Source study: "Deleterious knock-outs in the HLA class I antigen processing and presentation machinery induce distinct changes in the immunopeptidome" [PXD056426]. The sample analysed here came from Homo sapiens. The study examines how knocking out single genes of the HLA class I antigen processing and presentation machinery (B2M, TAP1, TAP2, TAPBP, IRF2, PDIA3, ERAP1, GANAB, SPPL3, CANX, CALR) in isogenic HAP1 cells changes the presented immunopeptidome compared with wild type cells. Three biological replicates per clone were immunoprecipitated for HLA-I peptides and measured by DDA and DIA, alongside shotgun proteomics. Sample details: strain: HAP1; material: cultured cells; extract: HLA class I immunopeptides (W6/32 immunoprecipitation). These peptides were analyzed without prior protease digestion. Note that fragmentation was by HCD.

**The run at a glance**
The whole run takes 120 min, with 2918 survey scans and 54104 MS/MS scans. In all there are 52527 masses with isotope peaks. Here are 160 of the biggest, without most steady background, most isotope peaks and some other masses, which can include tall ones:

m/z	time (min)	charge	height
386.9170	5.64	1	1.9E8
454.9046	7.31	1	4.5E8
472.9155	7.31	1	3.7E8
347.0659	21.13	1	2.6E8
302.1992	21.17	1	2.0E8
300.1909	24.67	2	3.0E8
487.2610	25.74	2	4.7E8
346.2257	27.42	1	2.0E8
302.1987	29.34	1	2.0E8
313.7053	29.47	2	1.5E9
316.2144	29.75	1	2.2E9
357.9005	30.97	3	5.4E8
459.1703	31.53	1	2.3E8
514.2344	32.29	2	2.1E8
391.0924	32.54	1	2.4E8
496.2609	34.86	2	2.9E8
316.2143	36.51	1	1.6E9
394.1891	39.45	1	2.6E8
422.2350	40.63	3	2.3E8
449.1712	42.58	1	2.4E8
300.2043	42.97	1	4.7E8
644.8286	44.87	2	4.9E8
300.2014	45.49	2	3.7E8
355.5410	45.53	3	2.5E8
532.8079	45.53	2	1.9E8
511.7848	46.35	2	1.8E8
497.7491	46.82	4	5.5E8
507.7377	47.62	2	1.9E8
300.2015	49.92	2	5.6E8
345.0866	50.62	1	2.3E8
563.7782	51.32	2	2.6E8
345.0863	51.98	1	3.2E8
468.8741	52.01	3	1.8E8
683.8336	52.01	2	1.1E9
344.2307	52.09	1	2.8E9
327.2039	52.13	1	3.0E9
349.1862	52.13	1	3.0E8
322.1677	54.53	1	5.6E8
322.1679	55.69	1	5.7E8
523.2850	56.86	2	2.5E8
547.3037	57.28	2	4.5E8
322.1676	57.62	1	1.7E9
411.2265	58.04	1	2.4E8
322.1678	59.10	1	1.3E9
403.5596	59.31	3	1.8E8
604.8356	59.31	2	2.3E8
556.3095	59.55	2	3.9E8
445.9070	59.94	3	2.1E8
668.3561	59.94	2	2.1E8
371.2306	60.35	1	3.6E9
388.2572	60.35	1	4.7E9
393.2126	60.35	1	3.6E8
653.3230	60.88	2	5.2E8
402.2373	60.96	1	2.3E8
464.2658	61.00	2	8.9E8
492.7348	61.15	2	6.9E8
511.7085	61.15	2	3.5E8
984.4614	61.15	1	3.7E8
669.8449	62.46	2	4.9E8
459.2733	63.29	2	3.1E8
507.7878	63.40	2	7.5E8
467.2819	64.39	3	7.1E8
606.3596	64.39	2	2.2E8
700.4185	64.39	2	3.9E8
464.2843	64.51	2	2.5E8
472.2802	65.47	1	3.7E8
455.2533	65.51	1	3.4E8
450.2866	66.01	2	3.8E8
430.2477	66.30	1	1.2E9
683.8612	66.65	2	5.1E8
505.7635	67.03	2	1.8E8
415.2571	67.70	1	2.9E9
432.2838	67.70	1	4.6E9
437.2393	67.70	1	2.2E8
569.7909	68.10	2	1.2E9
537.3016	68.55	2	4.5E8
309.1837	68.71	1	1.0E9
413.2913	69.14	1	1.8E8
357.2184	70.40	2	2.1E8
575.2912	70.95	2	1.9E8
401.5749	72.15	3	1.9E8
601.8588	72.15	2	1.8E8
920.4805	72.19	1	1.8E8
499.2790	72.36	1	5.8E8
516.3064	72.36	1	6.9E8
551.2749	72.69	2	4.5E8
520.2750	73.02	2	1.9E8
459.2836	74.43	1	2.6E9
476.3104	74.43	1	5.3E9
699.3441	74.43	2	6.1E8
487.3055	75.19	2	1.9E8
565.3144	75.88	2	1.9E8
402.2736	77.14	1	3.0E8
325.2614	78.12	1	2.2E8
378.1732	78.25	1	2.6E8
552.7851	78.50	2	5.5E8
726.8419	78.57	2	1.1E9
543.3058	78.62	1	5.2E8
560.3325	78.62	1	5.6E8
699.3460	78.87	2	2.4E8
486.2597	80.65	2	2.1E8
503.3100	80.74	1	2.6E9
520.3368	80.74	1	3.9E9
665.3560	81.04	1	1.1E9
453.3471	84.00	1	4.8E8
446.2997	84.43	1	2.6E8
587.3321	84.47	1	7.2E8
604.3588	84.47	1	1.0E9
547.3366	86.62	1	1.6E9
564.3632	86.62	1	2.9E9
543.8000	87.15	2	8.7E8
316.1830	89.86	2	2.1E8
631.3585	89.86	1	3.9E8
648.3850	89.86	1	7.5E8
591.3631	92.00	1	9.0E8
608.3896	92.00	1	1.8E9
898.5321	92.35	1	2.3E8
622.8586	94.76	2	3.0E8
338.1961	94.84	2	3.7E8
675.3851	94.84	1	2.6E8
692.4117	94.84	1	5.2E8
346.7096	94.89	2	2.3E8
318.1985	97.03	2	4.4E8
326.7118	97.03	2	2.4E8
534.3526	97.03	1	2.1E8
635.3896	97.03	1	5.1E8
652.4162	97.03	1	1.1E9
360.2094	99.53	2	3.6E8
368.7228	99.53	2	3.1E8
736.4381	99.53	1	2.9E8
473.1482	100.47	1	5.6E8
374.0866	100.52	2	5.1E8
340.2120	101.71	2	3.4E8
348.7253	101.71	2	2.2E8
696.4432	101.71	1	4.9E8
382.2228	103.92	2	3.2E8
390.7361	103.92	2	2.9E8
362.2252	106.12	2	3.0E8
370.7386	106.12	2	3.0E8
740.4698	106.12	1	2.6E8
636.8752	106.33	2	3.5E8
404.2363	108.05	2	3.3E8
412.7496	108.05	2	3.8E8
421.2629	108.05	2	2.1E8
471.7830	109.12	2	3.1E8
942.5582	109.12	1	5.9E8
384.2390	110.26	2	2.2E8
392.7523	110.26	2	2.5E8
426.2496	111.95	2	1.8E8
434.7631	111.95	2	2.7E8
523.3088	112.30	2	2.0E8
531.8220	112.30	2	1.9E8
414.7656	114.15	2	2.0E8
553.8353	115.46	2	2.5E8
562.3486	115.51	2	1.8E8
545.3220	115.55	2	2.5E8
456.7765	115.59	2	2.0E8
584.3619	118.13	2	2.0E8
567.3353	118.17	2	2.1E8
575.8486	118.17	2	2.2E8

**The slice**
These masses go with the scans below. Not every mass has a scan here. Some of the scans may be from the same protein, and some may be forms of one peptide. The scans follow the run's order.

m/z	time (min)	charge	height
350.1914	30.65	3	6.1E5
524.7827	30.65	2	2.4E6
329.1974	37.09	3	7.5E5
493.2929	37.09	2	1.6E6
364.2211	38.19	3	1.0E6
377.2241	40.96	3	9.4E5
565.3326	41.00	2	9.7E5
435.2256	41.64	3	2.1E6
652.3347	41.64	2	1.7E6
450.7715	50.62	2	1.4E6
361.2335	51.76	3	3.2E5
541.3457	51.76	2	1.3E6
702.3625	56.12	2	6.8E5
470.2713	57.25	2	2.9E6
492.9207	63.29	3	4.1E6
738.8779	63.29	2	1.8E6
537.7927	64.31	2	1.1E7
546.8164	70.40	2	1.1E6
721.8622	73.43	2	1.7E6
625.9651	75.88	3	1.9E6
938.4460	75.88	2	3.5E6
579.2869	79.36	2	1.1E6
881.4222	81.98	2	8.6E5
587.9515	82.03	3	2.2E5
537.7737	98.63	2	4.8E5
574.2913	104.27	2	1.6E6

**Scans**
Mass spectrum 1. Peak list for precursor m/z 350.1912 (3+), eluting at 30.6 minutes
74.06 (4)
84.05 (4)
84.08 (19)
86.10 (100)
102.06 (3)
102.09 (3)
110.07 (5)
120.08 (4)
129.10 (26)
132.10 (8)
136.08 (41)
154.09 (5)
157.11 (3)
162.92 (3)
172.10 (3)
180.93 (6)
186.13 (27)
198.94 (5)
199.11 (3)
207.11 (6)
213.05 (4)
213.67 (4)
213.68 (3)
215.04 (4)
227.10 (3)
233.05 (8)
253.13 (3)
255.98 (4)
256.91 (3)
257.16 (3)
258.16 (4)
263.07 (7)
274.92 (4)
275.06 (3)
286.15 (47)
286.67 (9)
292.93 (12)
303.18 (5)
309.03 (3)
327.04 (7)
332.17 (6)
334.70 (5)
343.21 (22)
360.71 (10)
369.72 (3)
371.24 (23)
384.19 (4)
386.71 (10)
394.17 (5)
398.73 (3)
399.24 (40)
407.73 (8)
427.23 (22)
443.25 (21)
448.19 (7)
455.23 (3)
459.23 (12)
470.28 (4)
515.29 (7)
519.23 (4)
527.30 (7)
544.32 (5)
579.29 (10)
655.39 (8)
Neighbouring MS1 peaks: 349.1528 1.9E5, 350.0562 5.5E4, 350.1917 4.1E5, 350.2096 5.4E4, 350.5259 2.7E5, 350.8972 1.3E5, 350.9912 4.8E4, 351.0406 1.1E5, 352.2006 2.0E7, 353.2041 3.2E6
Sequence: REIAGKM[+15.9949]DL (confidence 99%)
Annotated peaks: {"y1+": 132.10, "y3+": 394.17, "y5+": 579.29, "b2+": 286.15, "b3+": 399.24, "b4+": 470.28, "b5+": 527.30, "b6+": 655.39, "b8++": 459.23, "y5-CH4SO+": 515.29, "a2+": 258.16, "a3+": 371.24, "internal GK": 186.13, "internal AGK": 257.16, "internal M[+15.9949]D": 263.07, "internal GKM[+15.9949]D": 448.19, "E-H2O immonium": 84.05, "K-NH3 immonium": 84.08, "L/I immonium": 86.10, "E immonium": 102.06}

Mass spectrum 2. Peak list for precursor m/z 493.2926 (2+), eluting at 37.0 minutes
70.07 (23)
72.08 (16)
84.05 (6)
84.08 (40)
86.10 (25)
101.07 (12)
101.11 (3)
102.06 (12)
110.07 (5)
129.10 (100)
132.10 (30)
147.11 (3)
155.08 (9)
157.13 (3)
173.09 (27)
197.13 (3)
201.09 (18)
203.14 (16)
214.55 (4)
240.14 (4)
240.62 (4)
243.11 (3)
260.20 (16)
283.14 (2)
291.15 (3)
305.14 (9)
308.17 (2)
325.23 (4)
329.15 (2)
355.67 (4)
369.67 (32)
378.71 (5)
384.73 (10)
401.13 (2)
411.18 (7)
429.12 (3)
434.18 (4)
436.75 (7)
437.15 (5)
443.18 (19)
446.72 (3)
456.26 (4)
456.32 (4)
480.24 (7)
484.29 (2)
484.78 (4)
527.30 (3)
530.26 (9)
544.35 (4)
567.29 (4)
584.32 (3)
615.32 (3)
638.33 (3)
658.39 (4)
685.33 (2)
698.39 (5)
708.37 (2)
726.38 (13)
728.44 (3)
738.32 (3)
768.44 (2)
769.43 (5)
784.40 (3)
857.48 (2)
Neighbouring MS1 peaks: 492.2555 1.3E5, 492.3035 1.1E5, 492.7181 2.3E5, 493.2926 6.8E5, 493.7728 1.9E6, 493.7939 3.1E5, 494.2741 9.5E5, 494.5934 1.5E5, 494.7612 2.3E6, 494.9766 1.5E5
Sequence: KENSAPVKL (confidence 99%)
Annotated peaks: {"y1+": 132.10, "y2+": 260.20, "y4+": 456.32, "y7+": 728.44, "y8+": 857.48, "b5+": 530.26, "b7+": 726.38, "b2-H2O+": 240.14, "b7-H2O+": 708.37, "a1+": 101.11, "a7+": 698.39, "prec-H2O++": 484.29, "prec-NH3++": 484.78, "internal PVK": 325.23, "P immonium": 70.07, "V immonium": 72.08, "E-H2O immonium": 84.05, "K-NH3 immonium": 84.08, "L/I immonium": 86.10, "E immonium": 102.06}

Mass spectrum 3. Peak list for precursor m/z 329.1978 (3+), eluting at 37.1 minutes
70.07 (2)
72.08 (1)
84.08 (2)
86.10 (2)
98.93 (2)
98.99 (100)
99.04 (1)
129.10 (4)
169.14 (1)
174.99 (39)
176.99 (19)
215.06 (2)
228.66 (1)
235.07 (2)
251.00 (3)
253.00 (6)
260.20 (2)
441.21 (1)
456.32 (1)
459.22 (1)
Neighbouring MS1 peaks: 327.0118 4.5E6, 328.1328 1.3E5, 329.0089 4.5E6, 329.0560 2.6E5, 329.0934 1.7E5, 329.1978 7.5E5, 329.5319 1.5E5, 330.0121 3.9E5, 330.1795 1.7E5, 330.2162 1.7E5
Sequence: KENSAPVKL (confidence 90%)
Annotated peaks: {"y2+": 260.20, "y4+": 456.32, "y4++": 228.66, "b4+": 459.22, "b4-H2O+": 441.21, "P immonium": 70.07, "V immonium": 72.08, "K-NH3 immonium": 84.08, "L/I immonium": 86.10}

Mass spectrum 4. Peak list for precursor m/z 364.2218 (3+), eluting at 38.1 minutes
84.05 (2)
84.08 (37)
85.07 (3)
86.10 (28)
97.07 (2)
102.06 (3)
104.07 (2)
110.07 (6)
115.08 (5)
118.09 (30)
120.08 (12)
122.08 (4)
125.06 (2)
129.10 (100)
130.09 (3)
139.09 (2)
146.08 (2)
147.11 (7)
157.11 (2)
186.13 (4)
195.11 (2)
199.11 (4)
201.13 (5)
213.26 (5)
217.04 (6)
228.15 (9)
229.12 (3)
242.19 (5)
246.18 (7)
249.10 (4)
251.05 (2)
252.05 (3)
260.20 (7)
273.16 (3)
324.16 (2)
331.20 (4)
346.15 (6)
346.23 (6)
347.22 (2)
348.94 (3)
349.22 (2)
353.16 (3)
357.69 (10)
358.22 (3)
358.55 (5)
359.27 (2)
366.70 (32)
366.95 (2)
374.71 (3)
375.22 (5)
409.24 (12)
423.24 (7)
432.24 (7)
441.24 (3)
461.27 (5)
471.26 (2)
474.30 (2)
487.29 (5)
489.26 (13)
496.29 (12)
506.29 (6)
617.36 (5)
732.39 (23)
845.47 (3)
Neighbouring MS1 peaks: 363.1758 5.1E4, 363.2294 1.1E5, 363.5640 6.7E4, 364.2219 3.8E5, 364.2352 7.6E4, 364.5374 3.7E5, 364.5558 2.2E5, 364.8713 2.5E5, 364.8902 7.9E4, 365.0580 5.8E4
Sequence: RAFGGKDIKV (confidence 99%)
Annotated peaks: {"y1+": 118.09, "y2+": 246.18, "y3+": 359.27, "y4+": 474.30, "b2+": 228.15, "b3+": 375.22, "b4+": 432.24, "b5+": 489.26, "b6+": 617.36, "b7+": 732.39, "b7++": 366.70, "b8+": 845.47, "b8++": 423.24, "b9++": 487.29, "b7-H2O++": 357.69, "a3+": 347.22, "a5+": 461.27, "prec-H2O+++": 358.22, "prec-NH3+++": 358.55, "internal GK": 186.13, "internal DI-CO": 201.13, "internal DI": 229.12, "internal IK": 242.19, "K-NH3 immonium": 84.08, "L/I immonium": 86.10, "F immonium": 120.08}

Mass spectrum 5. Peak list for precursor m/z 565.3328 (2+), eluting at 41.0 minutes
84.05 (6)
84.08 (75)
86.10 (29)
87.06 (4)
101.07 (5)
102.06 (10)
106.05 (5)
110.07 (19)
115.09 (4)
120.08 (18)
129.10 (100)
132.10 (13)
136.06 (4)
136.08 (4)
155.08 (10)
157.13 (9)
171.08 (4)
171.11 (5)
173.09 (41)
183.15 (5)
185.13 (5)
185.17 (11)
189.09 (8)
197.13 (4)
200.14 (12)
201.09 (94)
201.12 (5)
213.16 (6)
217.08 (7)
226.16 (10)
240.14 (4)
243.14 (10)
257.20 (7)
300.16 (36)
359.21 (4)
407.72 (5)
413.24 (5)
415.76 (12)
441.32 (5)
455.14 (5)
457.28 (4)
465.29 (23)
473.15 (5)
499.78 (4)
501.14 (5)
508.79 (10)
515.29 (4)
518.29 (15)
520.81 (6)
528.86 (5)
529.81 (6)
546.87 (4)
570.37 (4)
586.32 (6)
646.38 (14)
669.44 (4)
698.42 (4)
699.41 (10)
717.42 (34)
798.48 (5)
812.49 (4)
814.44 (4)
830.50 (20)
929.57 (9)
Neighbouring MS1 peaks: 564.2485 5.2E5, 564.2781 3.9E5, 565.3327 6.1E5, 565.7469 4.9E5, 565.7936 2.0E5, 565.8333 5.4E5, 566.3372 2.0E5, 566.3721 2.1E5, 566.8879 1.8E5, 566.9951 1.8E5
Sequence: AEVLAKKEEL (confidence 99%)
Annotated peaks: {"y1+": 132.10, "y4+": 518.29, "y5+": 646.38, "y6+": 717.42, "y6++": 359.21, "y7+": 830.50, "y7++": 415.76, "y8+": 929.57, "y8++": 465.29, "y9++": 529.81, "b2+": 201.09, "b3+": 300.16, "b4+": 413.24, "b9++": 499.78, "y2-H2O+": 243.14, "y6-H2O+": 699.41, "y7-H2O+": 812.49, "y9-H2O++": 520.81, "a2+": 173.09, "internal LA-CO": 157.13, "internal LA": 185.13, "internal VL-CO": 185.17, "internal AK": 200.14, "internal VL": 213.16, "internal KK": 257.20, "internal LAKK": 441.32, "internal AKKE": 457.28, "internal KKEE": 515.29, "E-H2O immonium": 84.05, "K-NH3 immonium": 84.08, "L/I immonium": 86.10, "E immonium": 102.06}

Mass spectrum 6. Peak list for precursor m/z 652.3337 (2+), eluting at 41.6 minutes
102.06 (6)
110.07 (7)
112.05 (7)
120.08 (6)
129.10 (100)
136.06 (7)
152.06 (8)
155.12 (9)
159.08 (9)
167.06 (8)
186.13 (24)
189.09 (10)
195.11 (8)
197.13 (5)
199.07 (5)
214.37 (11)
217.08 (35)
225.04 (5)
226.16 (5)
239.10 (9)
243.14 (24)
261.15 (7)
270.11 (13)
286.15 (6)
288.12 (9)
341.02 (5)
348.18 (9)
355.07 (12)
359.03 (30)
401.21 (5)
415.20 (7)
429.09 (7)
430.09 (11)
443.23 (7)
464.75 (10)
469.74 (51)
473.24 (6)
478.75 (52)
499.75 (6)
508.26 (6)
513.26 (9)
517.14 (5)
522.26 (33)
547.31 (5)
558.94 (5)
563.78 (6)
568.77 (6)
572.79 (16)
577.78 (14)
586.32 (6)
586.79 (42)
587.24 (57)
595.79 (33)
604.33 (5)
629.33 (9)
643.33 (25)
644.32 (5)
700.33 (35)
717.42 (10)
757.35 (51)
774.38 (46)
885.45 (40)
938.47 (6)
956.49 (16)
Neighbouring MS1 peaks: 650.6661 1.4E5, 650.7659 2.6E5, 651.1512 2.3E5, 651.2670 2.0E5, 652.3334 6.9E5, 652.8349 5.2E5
Sequence: REEGDLGKASEL (confidence 99%)
Annotated peaks: {"y2+": 261.15, "y3+": 348.18, "y5+": 547.31, "y6+": 604.33, "y7+": 717.42, "b2+": 286.15, "b3+": 415.20, "b5+": 587.24, "b6+": 700.33, "b7+": 757.35, "b8+": 885.45, "b8++": 443.23, "b9+": 956.49, "b9++": 478.75, "b10++": 522.26, "b11++": 586.79, "y2-H2O+": 243.14, "y4-H2O+": 401.21, "y6-H2O+": 586.32, "b9-H2O+": 938.47, "b9-H2O++": 469.74, "b10-H2O++": 513.26, "b11-H2O++": 577.78, "prec-H2O++": 643.33, "internal AS": 159.08, "internal GK": 186.13, "internal SE-CO": 189.09, "internal SE-H2O": 199.07, "internal SE": 217.08, "internal ASE-H2O": 270.11, "internal ASE": 288.12, "E immonium": 102.06}

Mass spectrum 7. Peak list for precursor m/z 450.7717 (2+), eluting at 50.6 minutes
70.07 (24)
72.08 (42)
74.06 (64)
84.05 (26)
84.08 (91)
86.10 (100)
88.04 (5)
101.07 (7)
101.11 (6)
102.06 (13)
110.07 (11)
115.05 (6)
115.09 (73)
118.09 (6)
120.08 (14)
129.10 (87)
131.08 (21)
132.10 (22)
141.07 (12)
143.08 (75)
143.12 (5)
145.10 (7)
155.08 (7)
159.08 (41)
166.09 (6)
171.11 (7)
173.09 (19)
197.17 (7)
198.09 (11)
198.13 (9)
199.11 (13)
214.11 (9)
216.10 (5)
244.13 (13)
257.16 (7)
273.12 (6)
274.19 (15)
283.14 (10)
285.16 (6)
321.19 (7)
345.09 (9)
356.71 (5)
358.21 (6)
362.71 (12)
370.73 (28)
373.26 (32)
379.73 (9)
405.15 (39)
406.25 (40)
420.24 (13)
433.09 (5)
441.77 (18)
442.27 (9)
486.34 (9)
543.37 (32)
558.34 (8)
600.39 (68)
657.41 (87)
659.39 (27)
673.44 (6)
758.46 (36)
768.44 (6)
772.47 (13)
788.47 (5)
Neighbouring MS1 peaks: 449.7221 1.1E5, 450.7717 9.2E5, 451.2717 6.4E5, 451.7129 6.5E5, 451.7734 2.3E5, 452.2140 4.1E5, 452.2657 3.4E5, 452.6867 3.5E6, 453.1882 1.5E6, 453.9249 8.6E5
Sequence: AATGGGIVRV (confidence 99%)
Annotated peaks: {"y1+": 118.09, "y2+": 274.19, "y3+": 373.26, "y4+": 486.34, "y5+": 543.37, "y6+": 600.39, "y7+": 657.41, "y8+": 758.46, "y8++": 379.73, "b2+": 143.08, "b3+": 244.13, "y2-NH3+": 257.16, "y8-H2O++": 370.73, "y9-H2O++": 406.25, "b4-H2O+": 283.14, "a2+": 115.09, "prec-H2O++": 441.77, "internal GG": 115.05, "internal TG-CO": 131.08, "internal TG-H2O": 141.07, "internal GI-CO": 143.12, "internal AT-CO": 145.10, "internal AT-H2O": 155.08, "internal TG": 159.08, "internal GI": 171.11, "internal AT": 173.09, "internal TGG-H2O": 198.09, "internal TGG": 216.10, "internal TGGG": 273.12, "internal GGGI": 285.16, "V immonium": 72.08, "T immonium": 74.06, "L/I immonium": 86.10, "prec-H2O++ 13C": 442.27}

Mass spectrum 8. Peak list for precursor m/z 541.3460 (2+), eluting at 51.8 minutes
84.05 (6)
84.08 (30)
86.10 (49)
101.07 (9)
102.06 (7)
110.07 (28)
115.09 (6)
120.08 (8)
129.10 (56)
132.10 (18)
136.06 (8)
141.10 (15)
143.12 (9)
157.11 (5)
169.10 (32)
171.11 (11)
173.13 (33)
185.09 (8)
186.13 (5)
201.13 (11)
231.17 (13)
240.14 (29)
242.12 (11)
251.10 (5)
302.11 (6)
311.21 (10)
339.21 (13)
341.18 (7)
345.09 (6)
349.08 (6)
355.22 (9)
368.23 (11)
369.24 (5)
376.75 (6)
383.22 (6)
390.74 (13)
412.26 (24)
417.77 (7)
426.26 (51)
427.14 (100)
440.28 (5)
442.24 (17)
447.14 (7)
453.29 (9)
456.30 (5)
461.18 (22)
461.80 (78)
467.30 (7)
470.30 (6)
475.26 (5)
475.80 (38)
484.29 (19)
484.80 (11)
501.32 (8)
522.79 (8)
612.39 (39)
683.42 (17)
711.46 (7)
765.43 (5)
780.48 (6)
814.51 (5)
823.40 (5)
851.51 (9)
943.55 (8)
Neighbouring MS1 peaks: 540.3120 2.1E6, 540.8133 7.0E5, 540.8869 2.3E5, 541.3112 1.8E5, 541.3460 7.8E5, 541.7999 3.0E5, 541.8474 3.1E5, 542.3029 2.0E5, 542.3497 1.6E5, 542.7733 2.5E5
Sequence: REVVKPAAVL (confidence 99%)
Annotated peaks: {"y1+": 132.10, "y2+": 231.17, "y5+": 470.30, "b4+": 484.29, "b5+": 612.39, "b6++": 355.22, "b7+": 780.48, "b7++": 390.74, "b8+": 851.51, "b8++": 426.26, "b9++": 475.80, "a4+": 456.30, "internal PAA": 240.14, "internal PAAV": 339.21, "internal KPAA": 368.23, "E-H2O immonium": 84.05, "K-NH3 immonium": 84.08, "L/I immonium": 86.10, "E immonium": 102.06, "internal KPAA 13C": 369.24}

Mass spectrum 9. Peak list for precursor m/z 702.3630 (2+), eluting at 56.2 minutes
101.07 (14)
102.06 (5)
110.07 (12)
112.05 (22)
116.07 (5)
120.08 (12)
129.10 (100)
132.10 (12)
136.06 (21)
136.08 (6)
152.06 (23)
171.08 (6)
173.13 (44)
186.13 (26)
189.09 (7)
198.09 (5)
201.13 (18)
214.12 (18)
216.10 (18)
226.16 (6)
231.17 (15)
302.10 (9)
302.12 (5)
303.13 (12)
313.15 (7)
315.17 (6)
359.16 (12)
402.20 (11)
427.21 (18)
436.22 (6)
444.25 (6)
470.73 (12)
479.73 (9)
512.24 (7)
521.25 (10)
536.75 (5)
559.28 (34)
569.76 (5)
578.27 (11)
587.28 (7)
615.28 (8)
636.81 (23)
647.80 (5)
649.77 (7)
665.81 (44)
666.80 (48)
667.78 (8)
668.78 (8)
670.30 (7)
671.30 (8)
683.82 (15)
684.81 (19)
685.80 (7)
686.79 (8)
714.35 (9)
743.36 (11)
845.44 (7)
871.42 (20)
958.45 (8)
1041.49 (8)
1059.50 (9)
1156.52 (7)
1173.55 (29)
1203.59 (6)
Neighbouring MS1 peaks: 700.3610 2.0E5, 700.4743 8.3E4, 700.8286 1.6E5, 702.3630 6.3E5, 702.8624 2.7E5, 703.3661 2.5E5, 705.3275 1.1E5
Sequence: SLKDDPSQSTNVL (confidence 99%)
Annotated peaks: {"y1+": 132.10, "y2+": 231.17, "y8+": 845.44, "y11+": 1203.59, "b2+": 201.13, "b4+": 444.25, "b5+": 559.28, "b7+": 743.36, "b8+": 871.42, "b8++": 436.22, "b9+": 958.45, "b9++": 479.73, "b10+": 1059.50, "b11+": 1173.55, "b11++": 587.28, "b12++": 636.81, "b9-H2O++": 470.73, "b10-H2O+": 1041.49, "b10-H2O++": 521.25, "b11-NH3+": 1156.52, "b11-H2O++": 578.27, "a2+": 173.13, "internal SQS": 303.13, "internal PSQ": 313.15, "internal TNV": 315.17, "internal KDD": 359.16, "internal STNV": 402.20, "internal PSQSTN": 615.28, "Q immonium": 101.07}

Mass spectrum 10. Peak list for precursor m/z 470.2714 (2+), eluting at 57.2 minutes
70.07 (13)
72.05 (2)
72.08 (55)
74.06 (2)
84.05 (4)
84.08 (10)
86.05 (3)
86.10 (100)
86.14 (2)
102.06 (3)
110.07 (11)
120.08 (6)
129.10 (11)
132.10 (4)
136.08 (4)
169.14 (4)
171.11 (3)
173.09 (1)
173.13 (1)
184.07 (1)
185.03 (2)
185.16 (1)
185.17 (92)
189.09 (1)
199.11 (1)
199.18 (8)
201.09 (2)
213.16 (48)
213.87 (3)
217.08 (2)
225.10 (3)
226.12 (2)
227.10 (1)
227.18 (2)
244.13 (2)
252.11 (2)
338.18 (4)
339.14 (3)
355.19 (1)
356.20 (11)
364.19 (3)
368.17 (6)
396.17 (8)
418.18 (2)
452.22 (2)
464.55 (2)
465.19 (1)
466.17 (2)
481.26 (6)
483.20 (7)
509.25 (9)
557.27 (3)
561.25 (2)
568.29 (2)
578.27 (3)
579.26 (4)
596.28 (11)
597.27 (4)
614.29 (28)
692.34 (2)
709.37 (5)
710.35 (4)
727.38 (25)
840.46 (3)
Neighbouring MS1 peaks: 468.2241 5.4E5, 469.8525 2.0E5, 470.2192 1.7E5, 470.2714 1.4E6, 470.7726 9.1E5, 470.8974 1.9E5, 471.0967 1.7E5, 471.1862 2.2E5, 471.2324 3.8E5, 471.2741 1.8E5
Sequence: VLIGSNHSL (confidence 99%)
Annotated peaks: {"y1+": 132.10, "y3+": 356.20, "y5+": 557.27, "y6+": 614.29, "y7+": 727.38, "y7++": 364.19, "y8+": 840.46, "b2+": 213.16, "y3-H2O+": 338.18, "y4-H2O+": 452.22, "y6-H2O+": 596.28, "y6-NH3+": 597.27, "y7-H2O+": 709.37, "y7-NH3+": 710.35, "y7-H2O++": 355.19, "a2+": 185.17, "internal IG": 171.11, "internal LI-CO": 199.18, "internal HS": 225.10, "internal LI": 227.18, "internal NH": 252.11, "internal SNH": 339.14, "internal GSNH": 396.17, "V immonium": 72.08, "L/I immonium": 86.10, "H immonium": 110.07}

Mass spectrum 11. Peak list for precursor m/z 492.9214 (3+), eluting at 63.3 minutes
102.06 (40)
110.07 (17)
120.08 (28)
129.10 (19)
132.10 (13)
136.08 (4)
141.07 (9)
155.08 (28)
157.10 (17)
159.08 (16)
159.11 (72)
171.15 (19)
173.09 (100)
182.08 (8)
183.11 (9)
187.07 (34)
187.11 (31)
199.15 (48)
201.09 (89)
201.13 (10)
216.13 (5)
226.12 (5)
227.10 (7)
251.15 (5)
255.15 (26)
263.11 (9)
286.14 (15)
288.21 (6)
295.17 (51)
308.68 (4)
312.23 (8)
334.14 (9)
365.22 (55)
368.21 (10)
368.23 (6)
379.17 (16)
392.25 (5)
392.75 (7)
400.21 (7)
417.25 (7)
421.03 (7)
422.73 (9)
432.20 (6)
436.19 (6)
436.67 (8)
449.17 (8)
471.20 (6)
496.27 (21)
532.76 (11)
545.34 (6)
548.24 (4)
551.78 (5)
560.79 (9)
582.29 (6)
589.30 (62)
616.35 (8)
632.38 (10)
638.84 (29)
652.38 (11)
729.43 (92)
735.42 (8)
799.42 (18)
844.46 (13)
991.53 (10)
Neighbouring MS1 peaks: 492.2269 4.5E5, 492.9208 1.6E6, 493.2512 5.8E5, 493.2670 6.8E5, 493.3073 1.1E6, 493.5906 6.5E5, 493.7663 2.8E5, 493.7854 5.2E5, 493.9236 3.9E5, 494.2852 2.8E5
Sequence: AEVGEFDPSKERL (confidence 99%)
Annotated peaks: {"y1+": 132.10, "y2+": 288.21, "y3+": 417.25, "y4+": 545.34, "y5+": 632.38, "y6+": 729.43, "y6++": 365.22, "y7+": 844.46, "y7++": 422.73, "y8+": 991.53, "y8++": 496.27, "y9++": 560.79, "y10++": 589.30, "y11++": 638.84, "b2+": 201.09, "y9-H2O++": 551.78, "a2+": 173.09, "internal VG-CO": 129.10, "internal VG": 157.10, "internal GE-CO": 159.08, "internal GE": 187.07, "internal FD": 263.11, "internal EVG": 286.14, "internal GEF": 334.14, "internal GEFD": 449.17, "E immonium": 102.06, "F immonium": 120.08}

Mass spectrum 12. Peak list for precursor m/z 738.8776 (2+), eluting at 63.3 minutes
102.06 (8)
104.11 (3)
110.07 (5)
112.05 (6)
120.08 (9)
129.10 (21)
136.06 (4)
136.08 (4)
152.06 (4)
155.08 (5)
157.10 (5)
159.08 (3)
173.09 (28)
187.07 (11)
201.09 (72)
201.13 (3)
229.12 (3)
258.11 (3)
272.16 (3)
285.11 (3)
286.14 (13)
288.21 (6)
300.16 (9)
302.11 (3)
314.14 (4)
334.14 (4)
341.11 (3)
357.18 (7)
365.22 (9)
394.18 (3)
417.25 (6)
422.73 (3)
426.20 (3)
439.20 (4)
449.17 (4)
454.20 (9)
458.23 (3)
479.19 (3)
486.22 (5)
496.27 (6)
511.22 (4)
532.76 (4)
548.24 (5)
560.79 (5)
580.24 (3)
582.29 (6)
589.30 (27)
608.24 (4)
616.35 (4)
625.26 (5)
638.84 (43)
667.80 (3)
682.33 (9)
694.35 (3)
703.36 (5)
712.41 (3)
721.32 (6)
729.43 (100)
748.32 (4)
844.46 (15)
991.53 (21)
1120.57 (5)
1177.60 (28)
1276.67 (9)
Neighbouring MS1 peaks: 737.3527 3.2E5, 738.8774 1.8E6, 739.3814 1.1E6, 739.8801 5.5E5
The same neutral mass as scan 11, in a different charge state and at about the same time. The peaks in common include scan 11's y6++, y7+, y7++, y8+, y8++, y9++, y10++ and y11++.
Sequence: AEVGEFDPSKERL (confidence 99%)
Annotated peaks: {"y2+": 288.21, "y3+": 417.25, "y6+": 729.43, "y6++": 365.22, "y7+": 844.46, "y7++": 422.73, "y8+": 991.53, "y8++": 496.27, "y9+": 1120.57, "y9++": 560.79, "y10+": 1177.60, "y10++": 589.30, "y11+": 1276.67, "y11++": 638.84, "y12++": 703.36, "b2+": 201.09, "b3+": 300.16, "b4+": 357.18, "b5+": 486.22, "b7+": 748.32, "y6-NH3+": 712.41, "y12-H2O++": 694.35, "a2+": 173.09, "a3+": 272.16, "a5+": 458.23, "internal VG-CO": 129.10, "internal VG": 157.10, "internal GE-CO": 159.08, "internal GE": 187.07, "internal EV-CO": 201.13, "internal EV": 229.12, "internal EVG": 286.14, "internal GEF": 334.14, "internal GEFD": 449.17, "E immonium": 102.06, "F immonium": 120.08}

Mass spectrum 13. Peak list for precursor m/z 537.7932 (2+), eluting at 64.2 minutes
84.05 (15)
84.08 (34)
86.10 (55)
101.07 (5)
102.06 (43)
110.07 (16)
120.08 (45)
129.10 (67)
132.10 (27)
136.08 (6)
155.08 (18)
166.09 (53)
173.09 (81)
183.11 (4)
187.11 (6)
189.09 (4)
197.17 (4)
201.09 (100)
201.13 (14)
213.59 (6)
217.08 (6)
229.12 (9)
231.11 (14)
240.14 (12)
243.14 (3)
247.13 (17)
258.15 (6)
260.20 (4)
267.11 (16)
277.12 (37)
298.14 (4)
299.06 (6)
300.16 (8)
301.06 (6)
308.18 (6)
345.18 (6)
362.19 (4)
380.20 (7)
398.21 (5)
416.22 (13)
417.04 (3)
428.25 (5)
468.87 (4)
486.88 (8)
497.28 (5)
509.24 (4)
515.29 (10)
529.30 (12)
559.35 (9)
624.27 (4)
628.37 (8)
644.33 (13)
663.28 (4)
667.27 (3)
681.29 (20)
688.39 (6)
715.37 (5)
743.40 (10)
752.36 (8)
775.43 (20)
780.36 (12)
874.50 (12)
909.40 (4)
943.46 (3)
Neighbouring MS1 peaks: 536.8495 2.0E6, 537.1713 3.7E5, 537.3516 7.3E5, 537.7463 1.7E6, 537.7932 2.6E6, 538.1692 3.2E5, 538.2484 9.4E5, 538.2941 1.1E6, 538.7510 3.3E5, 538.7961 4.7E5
Sequence: AEVSEKALDL (confidence 99%)
Annotated peaks: {"y1+": 132.10, "y2+": 247.13, "y5+": 559.35, "y6+": 688.39, "y7+": 775.43, "y8+": 874.50, "b2+": 201.09, "b3+": 300.16, "b6+": 644.33, "b7+": 715.37, "y2-H2O+": 229.12, "a2+": 173.09, "internal SEK": 345.18, "internal SEKA": 416.22, "internal KALD": 428.25, "E-H2O immonium": 84.05, "K-NH3 immonium": 84.08, "L/I immonium": 86.10, "E immonium": 102.06}

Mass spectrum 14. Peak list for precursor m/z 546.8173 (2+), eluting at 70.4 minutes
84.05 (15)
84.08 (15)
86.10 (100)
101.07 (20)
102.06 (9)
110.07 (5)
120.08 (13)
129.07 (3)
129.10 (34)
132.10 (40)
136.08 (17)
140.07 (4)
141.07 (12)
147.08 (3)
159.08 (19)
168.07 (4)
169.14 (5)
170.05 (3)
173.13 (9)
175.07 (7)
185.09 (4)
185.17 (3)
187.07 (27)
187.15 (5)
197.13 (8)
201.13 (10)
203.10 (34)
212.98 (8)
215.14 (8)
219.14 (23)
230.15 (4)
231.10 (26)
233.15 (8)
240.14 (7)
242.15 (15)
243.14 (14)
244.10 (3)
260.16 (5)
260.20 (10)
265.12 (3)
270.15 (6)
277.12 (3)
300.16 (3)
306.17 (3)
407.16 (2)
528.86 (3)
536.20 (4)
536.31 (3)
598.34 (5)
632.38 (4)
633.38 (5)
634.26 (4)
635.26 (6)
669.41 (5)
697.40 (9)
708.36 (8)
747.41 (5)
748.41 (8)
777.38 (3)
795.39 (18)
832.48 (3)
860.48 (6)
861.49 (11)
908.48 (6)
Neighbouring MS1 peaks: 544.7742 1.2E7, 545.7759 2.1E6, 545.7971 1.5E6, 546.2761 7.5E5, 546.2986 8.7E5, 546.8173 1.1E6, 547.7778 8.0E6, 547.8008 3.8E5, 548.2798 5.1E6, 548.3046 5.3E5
Sequence: TETKITISSL (confidence 99%)
Annotated peaks: {"y1+": 132.10, "y2+": 219.14, "y3+": 306.17, "b2+": 231.10, "y2-H2O+": 201.13, "a2+": 203.10, "E-H2O immonium": 84.05, "K-NH3 immonium": 84.08, "L/I immonium": 86.10, "E immonium": 102.06}
Another precursor seems to contribute: GELSGDFEKL, 2+, precursor 547.78. Ions: b2+ 187.07, y2+ 260.20, b3+ 300.16, y4+ 536.31, y6+ 708.36, y7+ 795.39, y8+ 908.48

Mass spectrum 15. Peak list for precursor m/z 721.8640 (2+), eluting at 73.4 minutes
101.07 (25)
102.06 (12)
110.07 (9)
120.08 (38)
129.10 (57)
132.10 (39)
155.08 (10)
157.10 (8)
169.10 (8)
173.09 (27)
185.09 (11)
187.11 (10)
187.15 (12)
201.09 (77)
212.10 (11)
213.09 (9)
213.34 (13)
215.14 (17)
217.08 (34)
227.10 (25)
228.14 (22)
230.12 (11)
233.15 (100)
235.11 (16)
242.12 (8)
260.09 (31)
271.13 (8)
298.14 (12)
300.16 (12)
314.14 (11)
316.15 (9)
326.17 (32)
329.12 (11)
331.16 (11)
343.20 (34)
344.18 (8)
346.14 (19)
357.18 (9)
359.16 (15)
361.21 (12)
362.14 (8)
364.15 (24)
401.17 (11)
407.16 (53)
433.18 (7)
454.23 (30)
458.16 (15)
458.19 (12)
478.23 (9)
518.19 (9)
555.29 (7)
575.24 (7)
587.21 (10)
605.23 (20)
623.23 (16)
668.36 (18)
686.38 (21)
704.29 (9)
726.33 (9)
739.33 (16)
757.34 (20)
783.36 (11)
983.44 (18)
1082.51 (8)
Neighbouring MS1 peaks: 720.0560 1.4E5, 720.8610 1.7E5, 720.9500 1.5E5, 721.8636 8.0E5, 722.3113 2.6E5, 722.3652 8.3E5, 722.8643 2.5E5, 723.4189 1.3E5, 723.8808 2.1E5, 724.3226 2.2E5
Sequence: AEVGPSSEPEVQTL (confidence 99%)
Annotated peaks: {"y1+": 132.10, "y2+": 233.15, "y3+": 361.21, "y6+": 686.38, "b2+": 201.09, "b3+": 300.16, "b4+": 357.18, "b5+": 454.23, "b8+": 757.34, "b10+": 983.44, "b11+": 1082.51, "y2-H2O+": 215.14, "y3-H2O+": 343.20, "y3-NH3+": 344.18, "y6-H2O+": 668.36, "b8-H2O+": 739.33, "a2+": 173.09, "internal GPS": 242.12, "internal SEP": 314.14, "internal PEV": 326.17, "internal PSSE": 401.17, "internal PEVQT": 555.29, "Q immonium": 101.07, "E immonium": 102.06}

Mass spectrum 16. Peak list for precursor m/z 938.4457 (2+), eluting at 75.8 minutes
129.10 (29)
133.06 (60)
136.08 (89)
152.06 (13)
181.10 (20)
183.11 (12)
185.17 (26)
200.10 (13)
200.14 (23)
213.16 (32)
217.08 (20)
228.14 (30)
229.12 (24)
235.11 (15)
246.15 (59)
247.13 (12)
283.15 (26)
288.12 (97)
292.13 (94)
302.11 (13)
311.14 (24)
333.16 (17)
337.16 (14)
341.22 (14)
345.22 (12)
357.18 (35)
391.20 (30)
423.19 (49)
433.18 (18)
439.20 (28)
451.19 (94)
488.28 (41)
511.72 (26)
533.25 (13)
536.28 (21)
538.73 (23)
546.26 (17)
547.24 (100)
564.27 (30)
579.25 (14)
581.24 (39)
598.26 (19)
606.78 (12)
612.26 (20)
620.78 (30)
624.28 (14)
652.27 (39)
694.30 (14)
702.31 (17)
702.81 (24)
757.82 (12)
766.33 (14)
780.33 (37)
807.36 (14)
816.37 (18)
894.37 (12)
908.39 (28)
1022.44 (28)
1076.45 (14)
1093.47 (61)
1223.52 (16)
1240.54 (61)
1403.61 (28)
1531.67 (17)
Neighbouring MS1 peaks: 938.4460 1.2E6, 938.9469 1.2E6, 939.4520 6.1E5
Sequence: AQHDEAQQNAFYQVLN (confidence 99%)
Annotated peaks: {"y1+": 133.06, "y2+": 246.15, "y3+": 345.22, "b2+": 200.10, "b3+": 337.16, "b5+": 581.24, "b6+": 652.27, "b7+": 780.33, "b8+": 908.39, "b9+": 1022.44, "b9++": 511.72, "b10+": 1093.47, "b10++": 547.24, "b11+": 1240.54, "b11++": 620.78, "b12+": 1403.61, "b12++": 702.31, "b13+": 1531.67, "b13++": 766.33, "y2-H2O+": 228.14, "y2-NH3+": 229.12, "b10-NH3+": 1076.45, "b10-NH3++": 538.73, "b11-NH3+": 1223.52, "b11-NH3++": 612.26, "b13-NH3++": 757.82, "b14-NH3++": 807.36, "a6+": 624.28, "internal VL-CO": 185.17, "internal VL": 213.16, "internal FY-CO": 283.15, "internal YQ": 292.13, "internal FY": 311.14, "internal NAF": 333.16, "internal QVL": 341.22, "internal YQV": 391.20, "internal FYQ": 439.20, "Y immonium": 136.08, "b12++ 13C": 702.81}

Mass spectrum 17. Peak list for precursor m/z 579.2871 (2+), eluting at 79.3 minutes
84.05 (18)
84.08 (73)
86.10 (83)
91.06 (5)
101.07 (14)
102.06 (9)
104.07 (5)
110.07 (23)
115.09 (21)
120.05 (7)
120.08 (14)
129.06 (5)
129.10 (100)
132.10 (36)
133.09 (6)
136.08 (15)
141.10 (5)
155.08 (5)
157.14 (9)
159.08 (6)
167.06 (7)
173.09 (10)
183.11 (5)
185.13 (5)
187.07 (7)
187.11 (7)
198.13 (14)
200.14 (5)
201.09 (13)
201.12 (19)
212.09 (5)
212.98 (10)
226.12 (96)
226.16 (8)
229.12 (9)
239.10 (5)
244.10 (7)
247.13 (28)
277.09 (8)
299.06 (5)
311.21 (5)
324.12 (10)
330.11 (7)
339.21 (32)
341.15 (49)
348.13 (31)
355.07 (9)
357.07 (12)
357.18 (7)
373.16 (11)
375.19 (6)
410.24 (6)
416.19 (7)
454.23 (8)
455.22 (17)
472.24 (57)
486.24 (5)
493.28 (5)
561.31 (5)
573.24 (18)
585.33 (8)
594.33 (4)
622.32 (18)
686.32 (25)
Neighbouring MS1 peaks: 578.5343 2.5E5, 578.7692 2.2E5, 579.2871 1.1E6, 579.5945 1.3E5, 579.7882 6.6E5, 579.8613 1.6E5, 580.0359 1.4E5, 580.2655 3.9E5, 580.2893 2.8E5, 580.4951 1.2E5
Sequence: AEM[+15.9949]PQLPQDL (confidence 99%)
Annotated peaks: {"y1+": 132.10, "y2+": 247.13, "y3+": 375.19, "y4+": 472.24, "y5+": 585.33, "b2+": 201.09, "b3+": 348.13, "b5+": 573.24, "b6+": 686.32, "y2-H2O+": 229.12, "y3-H2O+": 357.18, "y4-H2O+": 454.23, "y4-NH3+": 455.22, "b3-H2O+": 330.11, "b6-CH4SO+": 622.32, "a2+": 173.09, "internal PQL": 339.21, "internal PQD": 341.15, "internal M[+15.9949]PQ": 373.16, "internal M[+15.9949]PQL": 486.24, "E-H2O immonium": 84.05, "L/I immonium": 86.10, "Q immonium": 101.07, "E immonium": 102.06}

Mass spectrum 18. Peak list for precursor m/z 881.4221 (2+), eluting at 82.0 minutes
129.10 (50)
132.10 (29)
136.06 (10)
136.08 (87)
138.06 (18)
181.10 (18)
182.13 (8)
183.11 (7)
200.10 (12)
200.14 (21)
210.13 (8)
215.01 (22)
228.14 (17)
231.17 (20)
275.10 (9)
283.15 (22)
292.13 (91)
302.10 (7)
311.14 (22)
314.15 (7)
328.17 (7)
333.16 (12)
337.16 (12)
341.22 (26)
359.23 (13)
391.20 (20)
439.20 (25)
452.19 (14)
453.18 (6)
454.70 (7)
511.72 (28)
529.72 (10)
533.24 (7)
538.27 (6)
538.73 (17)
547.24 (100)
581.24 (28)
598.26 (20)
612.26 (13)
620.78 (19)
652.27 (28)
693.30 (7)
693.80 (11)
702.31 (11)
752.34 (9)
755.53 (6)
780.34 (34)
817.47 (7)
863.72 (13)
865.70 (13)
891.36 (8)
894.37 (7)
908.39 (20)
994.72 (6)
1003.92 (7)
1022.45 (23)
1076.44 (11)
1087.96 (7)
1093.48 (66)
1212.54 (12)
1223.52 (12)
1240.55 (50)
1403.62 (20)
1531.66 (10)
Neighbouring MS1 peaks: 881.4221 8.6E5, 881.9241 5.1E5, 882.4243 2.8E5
Relative to scan 16, this peptide measures about 114.05 Da lighter. Shared peaks include that scan's b9++, b10+, b10++, b11+, b11++, b12+, b12++ and b13+. Moved by the same mass: scan 16's y2+ to 132.10 (y1+ here), y3+ to 231.17 (y2+ here).
Sequence: AQHDEAQQNAFYQVL (confidence 99%)
Annotated peaks: {"y1+": 132.10, "y2+": 231.17, "y3+": 359.23, "b2+": 200.10, "b3+": 337.16, "b4+": 452.19, "b5+": 581.24, "b6+": 652.27, "b7+": 780.34, "b8+": 908.39, "b8++": 454.70, "b9+": 1022.45, "b9++": 511.72, "b10+": 1093.48, "b10++": 547.24, "b11+": 1240.55, "b11++": 620.78, "b12+": 1403.62, "b12++": 702.31, "b13+": 1531.66, "y3-H2O+": 341.22, "b10-NH3+": 1076.44, "b10-NH3++": 538.73, "b11-NH3+": 1223.52, "b11-NH3++": 612.26, "b12-H2O++": 693.30, "b12-NH3++": 693.80, "a7+": 752.34, "a11+": 1212.54, "internal QV-CO": 200.14, "internal QV": 228.14, "internal FY-CO": 283.15, "internal YQ": 292.13, "internal FY": 311.14, "internal QNA": 314.15, "internal AQQ": 328.17, "internal NAF": 333.16, "internal YQV": 391.20, "internal FYQ": 439.20, "internal HDEA": 453.18, "internal FYQV": 538.27, "Y immonium": 136.08}

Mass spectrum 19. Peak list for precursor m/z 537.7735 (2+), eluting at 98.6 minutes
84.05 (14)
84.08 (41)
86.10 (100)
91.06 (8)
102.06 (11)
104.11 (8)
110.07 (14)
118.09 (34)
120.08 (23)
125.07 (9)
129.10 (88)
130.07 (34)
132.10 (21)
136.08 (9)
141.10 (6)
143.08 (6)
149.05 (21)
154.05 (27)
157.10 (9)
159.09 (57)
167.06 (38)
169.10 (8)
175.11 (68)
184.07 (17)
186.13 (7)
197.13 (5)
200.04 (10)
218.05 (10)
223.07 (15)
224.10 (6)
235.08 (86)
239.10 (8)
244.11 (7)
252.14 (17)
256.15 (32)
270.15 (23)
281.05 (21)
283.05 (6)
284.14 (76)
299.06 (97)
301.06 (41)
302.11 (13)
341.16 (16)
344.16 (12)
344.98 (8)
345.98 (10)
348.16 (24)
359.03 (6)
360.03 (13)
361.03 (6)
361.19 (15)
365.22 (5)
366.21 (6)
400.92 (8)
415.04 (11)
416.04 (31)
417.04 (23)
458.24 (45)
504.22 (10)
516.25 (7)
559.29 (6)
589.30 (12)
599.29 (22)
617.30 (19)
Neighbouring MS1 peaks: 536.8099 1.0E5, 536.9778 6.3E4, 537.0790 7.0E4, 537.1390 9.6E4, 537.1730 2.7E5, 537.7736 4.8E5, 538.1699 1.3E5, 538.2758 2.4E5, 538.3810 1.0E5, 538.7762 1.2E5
Sequence: SM[+15.9949]LPATPWGV (confidence 99%)
Annotated peaks: {"y1+": 118.09, "y2+": 175.11, "y3+": 361.19, "y4+": 458.24, "y5+": 559.29, "b2+": 235.08, "b3+": 348.16, "b5+": 516.25, "b6+": 617.30, "y2-H2O+": 157.10, "b6-H2O+": 599.29, "a6+": 589.30, "internal PAT-H2O": 252.14, "internal PAT": 270.15, "internal PWG": 341.16, "L/I immonium": 86.10, "W immonium": 159.09}

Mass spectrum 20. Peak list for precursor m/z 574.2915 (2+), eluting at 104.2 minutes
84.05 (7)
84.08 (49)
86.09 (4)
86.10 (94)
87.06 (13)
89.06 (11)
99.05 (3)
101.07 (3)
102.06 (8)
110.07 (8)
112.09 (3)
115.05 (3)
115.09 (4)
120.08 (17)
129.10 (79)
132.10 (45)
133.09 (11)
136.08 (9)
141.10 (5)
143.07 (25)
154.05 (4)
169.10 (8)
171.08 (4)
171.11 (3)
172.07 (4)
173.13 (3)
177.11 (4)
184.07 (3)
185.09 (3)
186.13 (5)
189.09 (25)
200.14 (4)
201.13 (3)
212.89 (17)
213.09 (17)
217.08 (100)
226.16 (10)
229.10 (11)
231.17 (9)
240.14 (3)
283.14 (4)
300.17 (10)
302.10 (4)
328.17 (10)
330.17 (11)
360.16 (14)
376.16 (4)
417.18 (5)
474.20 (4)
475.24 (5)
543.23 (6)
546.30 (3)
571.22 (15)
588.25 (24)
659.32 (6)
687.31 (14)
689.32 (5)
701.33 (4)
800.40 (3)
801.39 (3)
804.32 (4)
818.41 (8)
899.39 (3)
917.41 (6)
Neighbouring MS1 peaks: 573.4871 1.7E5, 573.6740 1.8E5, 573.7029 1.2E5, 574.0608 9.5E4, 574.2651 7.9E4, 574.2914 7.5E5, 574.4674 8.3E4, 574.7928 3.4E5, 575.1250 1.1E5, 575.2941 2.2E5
Sequence: SELPDFGGNVL (confidence 99%)
Annotated peaks: {"y1+": 132.10, "y2+": 231.17, "y8+": 818.41, "b2+": 217.08, "b3+": 330.17, "b6+": 689.32, "b9+": 917.41, "y8-H2O+": 800.40, "y8-NH3+": 801.39, "b9-H2O+": 899.39, "a2+": 189.09, "internal GG": 115.05, "internal GN": 172.07, "internal PD-CO": 185.09, "internal PD": 213.09, "internal GGN": 229.10, "internal GGNV": 328.17, "internal PDF": 360.16, "internal FGGN": 376.16, "internal PDFG": 417.18, "internal PDFGG": 474.20, "internal PDFGGN": 588.25, "E-H2O immonium": 84.05, "L/I immonium": 86.10, "N immonium": 87.06, "E immonium": 102.06, "F immonium": 120.08}

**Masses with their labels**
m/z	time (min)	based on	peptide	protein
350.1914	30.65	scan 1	REIAGKM[+15.9949]DL	ARHGEF18
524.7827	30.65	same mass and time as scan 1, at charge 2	REIAGKM[+15.9949]DL	ARHGEF18
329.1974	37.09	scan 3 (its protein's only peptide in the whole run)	KENSAPVKL	CASK (rests on one peptide)
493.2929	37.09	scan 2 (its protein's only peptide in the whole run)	KENSAPVKL	CASK (rests on one peptide)
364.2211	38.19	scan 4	RAFGGKDIKV	CPSF2
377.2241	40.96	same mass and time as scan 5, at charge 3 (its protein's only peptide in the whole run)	AEVLAKKEEL	SCAPER (rests on one peptide)
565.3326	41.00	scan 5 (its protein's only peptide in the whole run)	AEVLAKKEEL	SCAPER (rests on one peptide)
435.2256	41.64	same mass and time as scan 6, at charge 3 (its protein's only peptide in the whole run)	REEGDLGKASEL	TUT1 (rests on one peptide)
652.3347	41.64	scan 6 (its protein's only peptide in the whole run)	REEGDLGKASEL	TUT1 (rests on one peptide)
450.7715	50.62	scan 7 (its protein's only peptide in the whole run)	AATGGGIVRV	METTL22 (rests on one peptide)
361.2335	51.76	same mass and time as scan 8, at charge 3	REVVKPAAVL	SECISBP2
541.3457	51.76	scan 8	REVVKPAAVL	SECISBP2
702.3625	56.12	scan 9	SLKDDPSQSTNVL	spa of Staphylococcus aureus, a contaminant
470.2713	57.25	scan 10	VLIGSNHSL	SEC16A
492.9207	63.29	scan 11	AEVGEFDPSKERL	CCDC106
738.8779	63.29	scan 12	AEVGEFDPSKERL	CCDC106
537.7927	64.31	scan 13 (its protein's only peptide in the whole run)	AEVSEKALDL	CHEK2 (rests on one peptide)
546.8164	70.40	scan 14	TETKITISSL	IGF2BP1
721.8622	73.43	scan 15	AEVGPSSEPEVQTL	SEC16A
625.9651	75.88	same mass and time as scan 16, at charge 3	AQHDEAQQNAFYQVLN	spa of Staphylococcus aureus, a contaminant
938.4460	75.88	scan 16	AQHDEAQQNAFYQVLN	spa of Staphylococcus aureus, a contaminant
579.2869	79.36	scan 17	AEM[+15.9949]PQLPQDL	POLA1
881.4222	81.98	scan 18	AQHDEAQQNAFYQVL	spa of Staphylococcus aureus, a contaminant
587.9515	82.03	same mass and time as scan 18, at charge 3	AQHDEAQQNAFYQVL	spa of Staphylococcus aureus, a contaminant
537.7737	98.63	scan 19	SM[+15.9949]LPATPWGV	MTHFD2
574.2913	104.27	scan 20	SELPDFGGNVL	SEC16A

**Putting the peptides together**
- Scans 9, 16 and 18: 3 peptides of Immunoglobulin G-binding protein A (spa, P38507, Staphylococcus aureus), a common contaminant. These scans cover residues 37-52 and 128-140 of its 508 residues.
- Scans 10, 15 and 20: 3 peptides of Protein transport protein Sec16A (SEC16A, O15027). These scans cover residues 142-155, 729-739 and 1761-1769 of its 2357 residues.